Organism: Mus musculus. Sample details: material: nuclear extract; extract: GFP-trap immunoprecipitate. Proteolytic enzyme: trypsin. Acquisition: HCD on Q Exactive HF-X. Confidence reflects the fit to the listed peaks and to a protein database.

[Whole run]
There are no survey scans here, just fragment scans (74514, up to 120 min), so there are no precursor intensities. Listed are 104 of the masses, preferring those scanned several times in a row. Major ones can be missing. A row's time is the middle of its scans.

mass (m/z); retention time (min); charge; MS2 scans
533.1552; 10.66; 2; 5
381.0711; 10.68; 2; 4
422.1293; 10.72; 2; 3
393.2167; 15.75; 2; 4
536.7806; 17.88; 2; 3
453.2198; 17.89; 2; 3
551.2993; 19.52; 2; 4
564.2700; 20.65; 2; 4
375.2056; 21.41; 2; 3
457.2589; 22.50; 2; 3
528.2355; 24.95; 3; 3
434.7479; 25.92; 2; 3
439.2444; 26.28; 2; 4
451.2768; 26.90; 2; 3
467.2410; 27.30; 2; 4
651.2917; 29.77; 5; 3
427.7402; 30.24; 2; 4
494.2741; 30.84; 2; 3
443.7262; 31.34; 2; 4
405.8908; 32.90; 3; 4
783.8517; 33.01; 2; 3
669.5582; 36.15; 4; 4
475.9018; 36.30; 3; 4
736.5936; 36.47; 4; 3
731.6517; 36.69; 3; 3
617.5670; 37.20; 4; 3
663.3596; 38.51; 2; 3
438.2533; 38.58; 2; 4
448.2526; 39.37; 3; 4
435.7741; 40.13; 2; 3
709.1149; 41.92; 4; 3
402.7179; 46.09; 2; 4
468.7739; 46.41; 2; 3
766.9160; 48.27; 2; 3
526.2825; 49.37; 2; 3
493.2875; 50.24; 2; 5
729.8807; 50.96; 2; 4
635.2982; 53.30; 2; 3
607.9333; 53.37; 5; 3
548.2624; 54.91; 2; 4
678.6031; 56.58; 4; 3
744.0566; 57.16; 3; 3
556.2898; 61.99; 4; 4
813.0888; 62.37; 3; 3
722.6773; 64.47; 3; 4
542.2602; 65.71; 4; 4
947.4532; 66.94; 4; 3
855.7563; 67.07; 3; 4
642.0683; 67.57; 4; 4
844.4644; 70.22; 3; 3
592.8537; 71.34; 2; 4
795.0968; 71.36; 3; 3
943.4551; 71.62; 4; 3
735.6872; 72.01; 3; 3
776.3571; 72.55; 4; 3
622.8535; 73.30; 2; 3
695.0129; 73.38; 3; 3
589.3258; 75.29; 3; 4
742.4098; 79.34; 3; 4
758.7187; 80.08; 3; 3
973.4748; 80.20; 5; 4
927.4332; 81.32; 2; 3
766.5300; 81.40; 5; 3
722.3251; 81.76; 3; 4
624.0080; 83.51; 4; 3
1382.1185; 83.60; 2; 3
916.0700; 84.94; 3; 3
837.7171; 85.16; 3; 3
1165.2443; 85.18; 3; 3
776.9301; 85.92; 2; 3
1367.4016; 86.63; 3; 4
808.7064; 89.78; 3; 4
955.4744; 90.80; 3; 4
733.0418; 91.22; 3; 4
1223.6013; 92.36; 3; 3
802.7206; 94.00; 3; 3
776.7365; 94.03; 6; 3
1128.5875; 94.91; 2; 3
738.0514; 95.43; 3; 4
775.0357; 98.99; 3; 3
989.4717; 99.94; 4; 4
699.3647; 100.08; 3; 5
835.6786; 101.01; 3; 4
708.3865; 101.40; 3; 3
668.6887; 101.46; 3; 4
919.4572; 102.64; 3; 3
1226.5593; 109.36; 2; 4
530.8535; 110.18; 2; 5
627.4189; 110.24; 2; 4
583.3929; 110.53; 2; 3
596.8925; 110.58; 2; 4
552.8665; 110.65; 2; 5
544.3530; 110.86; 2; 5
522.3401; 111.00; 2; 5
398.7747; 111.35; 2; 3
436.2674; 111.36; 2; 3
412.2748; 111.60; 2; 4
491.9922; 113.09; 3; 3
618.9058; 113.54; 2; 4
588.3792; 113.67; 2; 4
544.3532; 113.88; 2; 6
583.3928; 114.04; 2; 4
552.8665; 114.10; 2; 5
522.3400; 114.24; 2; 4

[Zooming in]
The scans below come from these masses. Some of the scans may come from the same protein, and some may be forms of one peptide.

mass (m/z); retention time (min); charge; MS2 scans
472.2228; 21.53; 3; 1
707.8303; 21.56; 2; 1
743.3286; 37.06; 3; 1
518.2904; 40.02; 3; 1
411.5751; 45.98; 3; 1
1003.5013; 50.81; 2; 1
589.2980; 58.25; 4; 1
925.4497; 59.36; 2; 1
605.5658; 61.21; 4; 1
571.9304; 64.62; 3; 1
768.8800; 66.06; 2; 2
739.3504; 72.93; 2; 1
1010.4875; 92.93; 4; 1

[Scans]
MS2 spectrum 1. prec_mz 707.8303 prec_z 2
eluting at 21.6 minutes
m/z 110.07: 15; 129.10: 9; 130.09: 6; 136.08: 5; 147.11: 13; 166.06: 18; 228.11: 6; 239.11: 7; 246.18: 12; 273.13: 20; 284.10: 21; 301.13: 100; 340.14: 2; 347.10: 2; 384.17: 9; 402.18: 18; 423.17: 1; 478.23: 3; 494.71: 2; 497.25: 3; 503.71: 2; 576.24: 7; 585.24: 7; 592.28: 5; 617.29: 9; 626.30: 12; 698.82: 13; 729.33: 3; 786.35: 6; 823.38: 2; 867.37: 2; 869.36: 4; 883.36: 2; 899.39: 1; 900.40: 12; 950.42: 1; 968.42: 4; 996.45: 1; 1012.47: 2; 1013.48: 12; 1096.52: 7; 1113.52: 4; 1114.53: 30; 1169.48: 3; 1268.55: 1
Top hit: YHTINGHNCEVK
Est. probability: 0.99
Not ruled out: none found
Source protein: Heterogeneous nuclear ribonucleoprotein A3 (Hnrnpa3, Q8BG05)
Fragment ions:
y(1)	147.11
y(2)	246.18
y(4)	478.23
y(5)	592.28
y(6)	729.33
y(7)	786.35
y(8)	900.40
y(9)	1013.48
y(10)	1114.53
y(11)^2+	626.30
b(2)	301.13
b(3)	402.18
b(7)	823.38
b(10)	1169.48
b(10)^2+	585.24
b(11)	1268.55
y(1)-18	129.10
y(1)-17	130.09
y(8)-17	883.36
y(9)-17	996.45
y(10)-18	1096.52
y(11)-18^2+	617.29
b(3)-18	384.17
b(4)-18	497.25
b(10)-18^2+	576.24
a(2)	273.13
precursor-18^2+	698.82
internal HT	239.11
internal NCE	347.10
internal NGHN	423.17
imm. H	110.07
imm. Y	136.08

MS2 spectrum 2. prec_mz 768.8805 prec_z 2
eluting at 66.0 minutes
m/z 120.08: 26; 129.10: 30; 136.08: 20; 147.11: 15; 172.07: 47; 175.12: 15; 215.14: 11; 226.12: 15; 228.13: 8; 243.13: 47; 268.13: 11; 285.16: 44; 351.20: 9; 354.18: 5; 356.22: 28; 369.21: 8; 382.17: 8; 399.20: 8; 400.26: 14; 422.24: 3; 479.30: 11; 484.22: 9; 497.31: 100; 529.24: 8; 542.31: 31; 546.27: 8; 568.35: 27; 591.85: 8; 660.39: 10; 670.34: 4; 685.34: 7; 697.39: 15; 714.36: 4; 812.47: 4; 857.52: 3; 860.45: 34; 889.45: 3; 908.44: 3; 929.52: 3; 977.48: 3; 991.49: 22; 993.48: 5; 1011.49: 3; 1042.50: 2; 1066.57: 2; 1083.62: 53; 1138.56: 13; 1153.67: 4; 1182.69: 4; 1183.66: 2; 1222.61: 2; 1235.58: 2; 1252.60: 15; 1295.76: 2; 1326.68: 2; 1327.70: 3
Top hit: NGLNFMYEAPPGVK
Est. probability: 0.99
Not ruled out: none found
Source protein: Corepressor interacting with RBPJ 1 (Cir1, Q9DA19)
Fragment ions:
y(1)	147.11
y(4)	400.26
y(5)	497.31
y(6)	568.35
y(7)	697.39
y(8)	860.45
y(9)	991.49
y(10)	1138.56
y(11)	1252.60
b(2)	172.07
b(3)	285.16
b(4)	399.20
b(5)	546.27
y(1)-18	129.10
y(11)-17	1235.58
b(3)-17	268.13
b(4)-17	382.17
b(5)-17	529.24
internal LN	228.13
internal PPGV	351.20
imm. F	120.08
imm. Y	136.08

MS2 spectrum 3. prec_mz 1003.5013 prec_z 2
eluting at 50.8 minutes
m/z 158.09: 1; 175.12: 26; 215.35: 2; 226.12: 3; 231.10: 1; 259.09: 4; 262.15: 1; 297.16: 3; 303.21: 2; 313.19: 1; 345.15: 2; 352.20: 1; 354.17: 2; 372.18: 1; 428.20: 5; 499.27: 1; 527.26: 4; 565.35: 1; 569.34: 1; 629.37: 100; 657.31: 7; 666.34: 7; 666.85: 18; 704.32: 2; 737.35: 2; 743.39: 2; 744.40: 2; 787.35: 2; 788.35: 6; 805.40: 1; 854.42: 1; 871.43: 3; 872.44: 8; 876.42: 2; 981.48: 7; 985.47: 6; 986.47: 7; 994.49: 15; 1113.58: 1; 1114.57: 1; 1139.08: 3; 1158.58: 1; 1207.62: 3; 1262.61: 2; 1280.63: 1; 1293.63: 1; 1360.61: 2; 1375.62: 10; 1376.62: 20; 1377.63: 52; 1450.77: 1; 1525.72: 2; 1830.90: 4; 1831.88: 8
Top hit: WGTLTDCVVMRDPQTKR
Est. probability: 0.90
Not ruled out: none found
Source protein: Heterogeneous nuclear ribonucleoprotein A3 (Hnrnpa3, Q8BG05)
Fragment ions:
y(1)	175.12
y(2)	303.21
y(5)	629.37
y(6)	744.40
y(11)^2+	666.85
b(3)	345.15
b(11)	1262.61
b(12)	1377.63
b(16)	1831.88
y(1)-17	158.09
y(9)-17	1113.58
b(12)-17	1360.61
precursor-18^2+	994.49
internal PQ	226.12
y(9)-17 isotope	1114.57

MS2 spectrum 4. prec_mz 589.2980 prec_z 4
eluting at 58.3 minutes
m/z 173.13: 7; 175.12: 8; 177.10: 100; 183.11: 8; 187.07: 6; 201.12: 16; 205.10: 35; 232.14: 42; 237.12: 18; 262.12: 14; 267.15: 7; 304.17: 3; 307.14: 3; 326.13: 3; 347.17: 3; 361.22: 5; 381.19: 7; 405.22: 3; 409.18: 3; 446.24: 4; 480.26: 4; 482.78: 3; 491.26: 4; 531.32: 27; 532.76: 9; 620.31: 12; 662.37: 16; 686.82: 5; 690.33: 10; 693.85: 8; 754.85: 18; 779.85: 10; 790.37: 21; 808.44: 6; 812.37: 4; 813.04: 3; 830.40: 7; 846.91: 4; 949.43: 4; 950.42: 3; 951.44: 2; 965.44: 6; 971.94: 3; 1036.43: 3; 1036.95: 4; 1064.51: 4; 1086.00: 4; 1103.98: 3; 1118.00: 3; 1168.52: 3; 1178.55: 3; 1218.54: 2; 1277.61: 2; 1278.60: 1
Top hit: RELSENTPHLSDEALMGLSVR
Est. probability: 0.90
Not ruled out: none found
Source protein: Transcription factor MafF (Maff, O54791)
Fragment ions:
y(1)	175.12
y(3)	361.22
y(5)	531.32
y(6)	662.37
b(7)	830.40
b(9)	1064.51
b(9)^2+	532.76
b(12)^2+	690.33
b(13)^2+	754.85
b(14)^2+	790.37
b(15)^2+	846.91

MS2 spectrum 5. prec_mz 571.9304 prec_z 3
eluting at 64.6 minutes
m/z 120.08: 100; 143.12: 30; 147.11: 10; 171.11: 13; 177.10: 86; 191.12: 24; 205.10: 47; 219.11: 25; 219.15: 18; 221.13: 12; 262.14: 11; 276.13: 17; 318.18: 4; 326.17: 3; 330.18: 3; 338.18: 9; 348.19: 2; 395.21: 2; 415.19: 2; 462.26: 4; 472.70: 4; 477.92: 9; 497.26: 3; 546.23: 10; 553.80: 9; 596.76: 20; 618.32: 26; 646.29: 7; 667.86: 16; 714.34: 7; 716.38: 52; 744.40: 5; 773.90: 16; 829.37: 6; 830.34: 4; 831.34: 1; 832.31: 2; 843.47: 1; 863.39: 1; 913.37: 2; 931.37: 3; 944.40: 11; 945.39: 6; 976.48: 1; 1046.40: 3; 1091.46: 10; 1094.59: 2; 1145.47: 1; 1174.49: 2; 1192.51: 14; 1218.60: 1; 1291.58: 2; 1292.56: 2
Top hit: GFAFVTFDDHDTVDK
Est. probability: 0.99
Not ruled out: none found
Source protein: Heterogeneous nuclear ribonucleoprotein A3 (Hnrnpa3, Q8BG05)
Fragment ions:
y(1)	147.11
y(2)	262.14
y(4)	462.26
y(6)	714.34
y(7)	829.37
y(7)^2+	415.19
y(8)	944.40
y(8)^2+	472.70
y(9)	1091.46
y(9)^2+	546.23
y(10)	1192.51
y(10)^2+	596.76
y(11)	1291.58
y(11)^2+	646.29
b(2)	205.10
b(3)	276.13
y(10)-18	1174.49
a(2)	177.10
internal FA-28	191.12
internal FA	219.11
internal AFV	318.18
internal FVT-18	330.18
internal FVT	348.19
imm. F	120.08

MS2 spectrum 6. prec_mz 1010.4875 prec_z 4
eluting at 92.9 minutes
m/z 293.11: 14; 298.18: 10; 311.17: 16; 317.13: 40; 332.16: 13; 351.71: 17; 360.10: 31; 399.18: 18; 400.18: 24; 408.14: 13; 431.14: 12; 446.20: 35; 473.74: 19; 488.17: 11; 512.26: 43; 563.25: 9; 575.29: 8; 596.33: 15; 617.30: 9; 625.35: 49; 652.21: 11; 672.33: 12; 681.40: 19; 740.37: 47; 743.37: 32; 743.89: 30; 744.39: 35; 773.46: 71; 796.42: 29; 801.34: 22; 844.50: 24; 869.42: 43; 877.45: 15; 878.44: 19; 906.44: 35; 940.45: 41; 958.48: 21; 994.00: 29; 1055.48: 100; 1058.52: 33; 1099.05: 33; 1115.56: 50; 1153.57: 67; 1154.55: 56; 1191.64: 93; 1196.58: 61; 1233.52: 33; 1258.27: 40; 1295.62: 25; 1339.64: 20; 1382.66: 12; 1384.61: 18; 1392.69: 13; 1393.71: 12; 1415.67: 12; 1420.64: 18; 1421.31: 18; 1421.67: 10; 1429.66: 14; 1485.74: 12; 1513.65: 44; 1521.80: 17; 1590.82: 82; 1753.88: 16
Top hit: NMAYTGYPTAYPAAAPAYNPSLYPTNSPSYAPATLLMK
Est. probability: 0.60
Not ruled out: none found
Source protein: Isoform 2 of Protein FAM168A (Fam168a, Q8BGZ2-2) (or a close relative), if the peptide is right
Fragment ions:
y(7)	773.46
y(8)	844.50
y(11)	1191.64
y(11)^2+	596.33
y(15)	1590.82
y(16)	1753.88
y(16)^2+	877.45
b(3)	317.13
b(7)	801.34
b(11)	1233.52
b(13)-17	1384.61
internal PSL	298.18
internal PAAA	311.17
internal AYP	332.16
internal PTNS	400.18
internal PAYN	446.20

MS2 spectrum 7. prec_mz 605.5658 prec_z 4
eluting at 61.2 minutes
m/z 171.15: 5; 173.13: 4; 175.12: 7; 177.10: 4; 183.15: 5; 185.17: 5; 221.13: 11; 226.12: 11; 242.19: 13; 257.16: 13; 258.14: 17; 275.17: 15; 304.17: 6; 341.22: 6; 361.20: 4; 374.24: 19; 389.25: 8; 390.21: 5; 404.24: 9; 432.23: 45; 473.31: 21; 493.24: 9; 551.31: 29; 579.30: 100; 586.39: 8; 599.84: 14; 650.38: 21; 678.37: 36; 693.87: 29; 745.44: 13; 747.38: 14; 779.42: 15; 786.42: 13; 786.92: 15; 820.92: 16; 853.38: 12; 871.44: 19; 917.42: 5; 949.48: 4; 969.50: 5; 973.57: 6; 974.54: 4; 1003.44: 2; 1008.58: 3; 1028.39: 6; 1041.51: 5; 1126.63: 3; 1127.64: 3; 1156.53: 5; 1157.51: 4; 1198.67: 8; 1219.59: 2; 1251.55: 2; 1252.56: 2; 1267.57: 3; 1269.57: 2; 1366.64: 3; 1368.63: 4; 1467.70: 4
Top hit: RGFAFVTFDDHD[Dehydrated]TVDKIVVQK
Est. probability: 0.30
Not ruled out: RGFAFVTFDDHDTVD[Dehydrated]KIVVQK (prob. 0.30); RGFAFVTFDDHDT[Dehydrated]VDKIVVQK (prob. 0.20); RGFAFVTFDD[Dehydrated]HDTVDKIVVQK (prob. 0.05)
Localization is not certain.
Source protein: Heterogeneous nuclear ribonucleoprotein A3 (Hnrnpa3, Q8BG05)
Fragment ions under the best match:
y(2)	275.17
y(3)	374.24
y(4)	473.31
y(5)	586.39
y(10)	1126.63
y(13)^2+	747.38
y(14)^2+	820.92
y(15)^2+	871.44
b(3)	361.20
b(4)	432.23
b(5)	579.30
b(6)	678.37
b(7)	779.42
b(7)^2+	390.21
b(9)	1041.51
b(15)^2+	853.38
b(16)^2+	917.42
y(2)-18	257.16
y(2)-17	258.14
a(4)	404.24
a(5)	551.31
a(6)	650.38
internal KI	242.19
y(10) isotope	1127.64

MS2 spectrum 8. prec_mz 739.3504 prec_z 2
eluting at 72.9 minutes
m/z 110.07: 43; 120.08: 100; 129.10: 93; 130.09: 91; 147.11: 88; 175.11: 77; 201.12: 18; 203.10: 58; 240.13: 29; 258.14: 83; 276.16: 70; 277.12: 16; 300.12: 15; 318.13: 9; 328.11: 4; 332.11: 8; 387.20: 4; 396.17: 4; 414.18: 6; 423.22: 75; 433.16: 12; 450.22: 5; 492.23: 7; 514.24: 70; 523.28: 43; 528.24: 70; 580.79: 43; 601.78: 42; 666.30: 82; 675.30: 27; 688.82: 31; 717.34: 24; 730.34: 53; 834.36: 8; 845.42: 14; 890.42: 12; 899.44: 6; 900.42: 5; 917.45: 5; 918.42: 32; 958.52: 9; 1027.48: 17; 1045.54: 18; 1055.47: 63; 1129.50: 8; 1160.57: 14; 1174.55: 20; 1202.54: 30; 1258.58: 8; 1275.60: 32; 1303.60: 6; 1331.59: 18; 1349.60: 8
Top hit: TTDDSLREHFEK
Est. probability: 0.99
Not ruled out: none found
Source protein: Heterogeneous nuclear ribonucleoprotein A3 (Hnrnpa3, Q8BG05)
Fragment ions:
y(1)	147.11
y(2)	276.16
y(3)	423.22
y(6)	845.42
y(7)	958.52
y(8)	1045.54
y(8)^2+	523.28
y(9)	1160.57
y(9)^2+	580.79
y(10)	1275.60
y(11)^2+	688.82
b(2)	203.10
b(3)	318.13
b(4)	433.16
b(8)	918.42
b(9)	1055.47
b(9)^2+	528.24
b(10)	1202.54
b(10)^2+	601.78
b(11)	1331.59
b(11)^2+	666.30
y(1)-18	129.10
y(1)-17	130.09
y(2)-18	258.14
y(10)-17	1258.58
b(3)-18	300.12
a(2)	175.11
a(8)	890.42
a(9)	1027.48
a(10)	1174.55
a(11)	1303.60
precursor-18^2+	730.34
internal SL	201.12
internal FE	277.12
internal TDD	332.11
internal EHF-18	396.17
internal EHF	414.18
imm. H	110.07
imm. F	120.08

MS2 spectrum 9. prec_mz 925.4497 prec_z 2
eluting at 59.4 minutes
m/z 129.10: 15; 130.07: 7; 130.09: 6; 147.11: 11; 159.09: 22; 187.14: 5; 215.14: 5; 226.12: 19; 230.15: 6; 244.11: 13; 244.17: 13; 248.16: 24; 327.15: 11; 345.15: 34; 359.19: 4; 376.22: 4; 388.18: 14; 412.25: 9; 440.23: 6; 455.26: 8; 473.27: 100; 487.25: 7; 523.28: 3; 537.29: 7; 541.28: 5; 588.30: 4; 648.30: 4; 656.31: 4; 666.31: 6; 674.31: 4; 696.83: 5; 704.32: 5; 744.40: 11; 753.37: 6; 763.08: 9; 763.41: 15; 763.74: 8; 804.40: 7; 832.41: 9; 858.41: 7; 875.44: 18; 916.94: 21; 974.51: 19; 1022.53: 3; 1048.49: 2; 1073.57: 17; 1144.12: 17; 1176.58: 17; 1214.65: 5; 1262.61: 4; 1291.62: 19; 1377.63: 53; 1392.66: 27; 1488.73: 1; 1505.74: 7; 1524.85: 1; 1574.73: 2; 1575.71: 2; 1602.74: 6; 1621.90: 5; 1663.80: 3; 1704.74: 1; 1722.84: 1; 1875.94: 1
Against scan 3, this peptide measures about 156.10 Da lighter. The peaks in common include scan 3's b(3), b(11) and b(12). Shifted by that mass: that scan's y(2) to 147.11 (y(1) here), y(5) to 473.27 (y(4) here), y(6) to 588.30 (y(5) here).
Top hit: WGTLTDCVVMRDPQTK
Est. probability: 0.99
Not ruled out: none found
Source protein: Heterogeneous nuclear ribonucleoprotein A3 (Hnrnpa3, Q8BG05)
Fragment ions:
y(1)	147.11
y(2)	248.16
y(3)	376.22
y(4)	473.27
y(5)	588.30
y(6)	744.40
y(7)	875.44
y(8)	974.51
y(9)	1073.57
y(9)^2+	537.29
y(10)	1176.58
y(11)	1291.62
y(12)	1392.66
y(12)^2+	696.83
y(13)	1505.74
y(13)^2+	753.37
y(15)	1663.80
y(15)^2+	832.41
b(2)	244.11
b(3)	345.15
b(6)	674.31
b(11)	1262.61
b(12)	1377.63
b(14)	1602.74
y(1)-18	129.10
y(1)-17	130.09
y(2)-18	230.15
y(3)-17	359.19
y(4)-18	455.26
y(7)-17	858.41
y(13)-17	1488.73
b(3)-18	327.15
b(4)-18	440.23
b(5)-18	541.28
b(6)-18	656.31
precursor-17^2+	916.94
internal TL-28	187.14
internal TL	215.14
internal PQ	226.12
imm. W	159.09

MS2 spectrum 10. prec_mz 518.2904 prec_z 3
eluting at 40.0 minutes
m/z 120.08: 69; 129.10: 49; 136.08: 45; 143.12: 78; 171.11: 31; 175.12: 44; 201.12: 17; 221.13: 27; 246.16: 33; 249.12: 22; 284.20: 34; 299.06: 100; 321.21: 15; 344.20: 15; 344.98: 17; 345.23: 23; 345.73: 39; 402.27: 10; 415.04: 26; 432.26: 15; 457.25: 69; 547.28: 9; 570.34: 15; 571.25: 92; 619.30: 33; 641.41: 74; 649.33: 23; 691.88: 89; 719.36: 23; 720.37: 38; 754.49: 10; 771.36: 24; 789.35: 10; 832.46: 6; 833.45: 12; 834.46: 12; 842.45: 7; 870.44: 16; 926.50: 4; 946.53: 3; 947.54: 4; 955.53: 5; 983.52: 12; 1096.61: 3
Top hit: GIAADRTNALLPANR
Est. probability: 0.90
Not ruled out: none found
Source protein: RNA polymerase II-associated protein 3 (Rpap3, Q9D706)
Fragment ions:
y(1)	175.12
y(4)	457.25
y(5)	570.34
y(13)^2+	691.88
b(2)	171.11
b(9)	870.44
b(10)	983.52
b(11)	1096.61
a(2)	143.12
a(9)	842.45
a(10)	955.53

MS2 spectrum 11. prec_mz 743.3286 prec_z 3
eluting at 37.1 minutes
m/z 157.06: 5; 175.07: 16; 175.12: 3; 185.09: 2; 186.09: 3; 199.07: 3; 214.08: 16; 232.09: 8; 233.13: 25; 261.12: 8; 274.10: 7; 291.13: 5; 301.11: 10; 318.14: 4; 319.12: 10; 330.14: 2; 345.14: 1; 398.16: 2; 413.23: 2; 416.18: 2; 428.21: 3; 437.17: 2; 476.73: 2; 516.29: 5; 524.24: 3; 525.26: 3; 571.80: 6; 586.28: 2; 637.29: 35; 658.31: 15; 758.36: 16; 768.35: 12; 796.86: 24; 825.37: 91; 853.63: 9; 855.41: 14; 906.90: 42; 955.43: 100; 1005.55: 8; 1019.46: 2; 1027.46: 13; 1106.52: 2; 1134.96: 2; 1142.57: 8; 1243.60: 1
Top hit: SSGSPYGGGYGSGGGSGGYGSR[Methyl]RF
Est. probability: 0.20
Not ruled out: SSGSPYGGGYGSGGGSGGYGSRR[Methyl]F (prob. 0.20)
Localization is not certain.
Source protein: Heterogeneous nuclear ribonucleoprotein A3 (Hnrnpa3, Q8BG05), if the peptide is right
Fragment ions under the best match:
y(12)^2+	586.28
y(14)^2+	658.31
y(16)^2+	768.35
y(17)^2+	796.86
y(18)^2+	825.37
y(19)^2+	906.90
y(20)^2+	955.43
y(22)^2+	1027.46
b(2)	175.07
b(3)	232.09
b(4)	319.12
b(5)	416.18
b(2)-18	157.06
b(3)-18	214.08
b(4)-18	301.11
b(5)-18	398.16
a(4)	291.13
internal SP	185.09
internal PY-28	233.13
internal PY	261.12
internal PYG	318.14

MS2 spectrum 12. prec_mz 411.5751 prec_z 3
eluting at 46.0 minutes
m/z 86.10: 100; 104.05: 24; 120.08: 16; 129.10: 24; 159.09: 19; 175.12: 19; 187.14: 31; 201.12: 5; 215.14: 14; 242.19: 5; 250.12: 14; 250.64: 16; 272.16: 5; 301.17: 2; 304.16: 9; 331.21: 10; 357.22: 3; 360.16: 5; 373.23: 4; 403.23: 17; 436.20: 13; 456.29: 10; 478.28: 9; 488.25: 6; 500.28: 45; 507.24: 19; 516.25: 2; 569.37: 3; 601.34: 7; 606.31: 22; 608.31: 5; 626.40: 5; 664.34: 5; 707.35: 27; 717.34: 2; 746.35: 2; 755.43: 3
Top hit: TRVVLGEFGVR
Est. probability: 0.99
Not ruled out: none found
Source protein: DNA-directed RNA polymerases I and III subunit RPAC1 (Polr1c, P52432)
Fragment ions:
y(1)	175.12
y(3)	331.21
y(4)	478.28
y(5)^2+	304.16
y(6)	664.34
b(3)	357.22
b(4)	456.29
b(5)	569.37
b(6)	626.40
b(7)	755.43
imm. L/I	86.10
imm. F	120.08
Probable second peptide in the scan: ITVAWCK (2+, m/z 410.72): b(2) 215.14, y(2) 250.12, y(3) 436.20, y(4) 507.24, y(5) 606.31, y(6) 707.35

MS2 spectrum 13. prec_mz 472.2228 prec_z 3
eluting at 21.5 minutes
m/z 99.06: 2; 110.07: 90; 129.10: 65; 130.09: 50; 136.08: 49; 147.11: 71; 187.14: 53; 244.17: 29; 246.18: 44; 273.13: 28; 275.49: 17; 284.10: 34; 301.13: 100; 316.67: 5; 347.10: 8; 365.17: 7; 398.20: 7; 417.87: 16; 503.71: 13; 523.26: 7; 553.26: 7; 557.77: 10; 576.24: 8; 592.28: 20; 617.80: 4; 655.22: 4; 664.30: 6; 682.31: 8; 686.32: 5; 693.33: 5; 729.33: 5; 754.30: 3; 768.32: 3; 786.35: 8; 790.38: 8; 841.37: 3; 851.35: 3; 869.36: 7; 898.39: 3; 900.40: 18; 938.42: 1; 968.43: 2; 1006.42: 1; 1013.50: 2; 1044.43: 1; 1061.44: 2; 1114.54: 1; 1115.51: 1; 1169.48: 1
The same neutral mass as scan 1, at another charge and at about the same time. Shared peaks include that scan's y(1), y(2), y(5), y(6), y(7), y(8), y(9) and y(10).
Top hit: YHTINGHNCEVK
Est. probability: 0.99
Not ruled out: none found
Source protein: Heterogeneous nuclear ribonucleoprotein A3 (Hnrnpa3, Q8BG05)
Fragment ions:
y(1)	147.11
y(2)	246.18
y(5)	592.28
y(6)	729.33
y(6)^2+	365.17
y(7)	786.35
y(8)	900.40
y(9)	1013.50
y(10)	1114.54
y(10)^2+	557.77
y(11)^3+	417.87
b(2)	301.13
b(6)	686.32
b(10)	1169.48
y(1)-18	129.10
y(1)-17	130.09
b(10)-18^2+	576.24
a(2)	273.13
internal NCE	347.10
imm. H	110.07
imm. Y	136.08

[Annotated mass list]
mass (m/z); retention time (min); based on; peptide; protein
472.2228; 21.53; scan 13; YHTINGHNCEVK; Hnrnpa3
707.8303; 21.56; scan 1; YHTINGHNCEVK; Hnrnpa3
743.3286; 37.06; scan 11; SSGSPYGGGYGSGGGSGGYGSR[Methyl]RF (only a guess); Hnrnpa3, if the peptide is right
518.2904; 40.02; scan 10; GIAADRTNALLPANR; Rpap3
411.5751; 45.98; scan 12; TRVVLGEFGVR; Polr1c
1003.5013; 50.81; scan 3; WGTLTDCVVMRDPQTKR; Hnrnpa3
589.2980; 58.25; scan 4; RELSENTPHLSDEALMGLSVR; Maff
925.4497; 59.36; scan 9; WGTLTDCVVMRDPQTK; Hnrnpa3
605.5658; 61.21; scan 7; RGFAFVTFDDHD[Dehydrated]TVDKIVVQK (site uncertain); Hnrnpa3
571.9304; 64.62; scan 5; GFAFVTFDDHDTVDK; Hnrnpa3
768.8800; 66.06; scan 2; NGLNFMYEAPPGVK; Cir1
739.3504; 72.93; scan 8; TTDDSLREHFEK; Hnrnpa3
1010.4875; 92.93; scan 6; NMAYTGYPTAYPAAAPAYNPSLYPTNSPSYAPATLLMK (uncertain); Fam168a (or a close relative), if the peptide is right

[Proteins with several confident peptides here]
- Scans 1, 3, 5, 7, 8, 9 and 13: 6 peptides of Heterogeneous nuclear ribonucleoprotein A3 (Hnrnpa3, Q8BG05). These scans cover residues 46-74 and 167-199 of its 379 residues. Scan 11 may belong here too.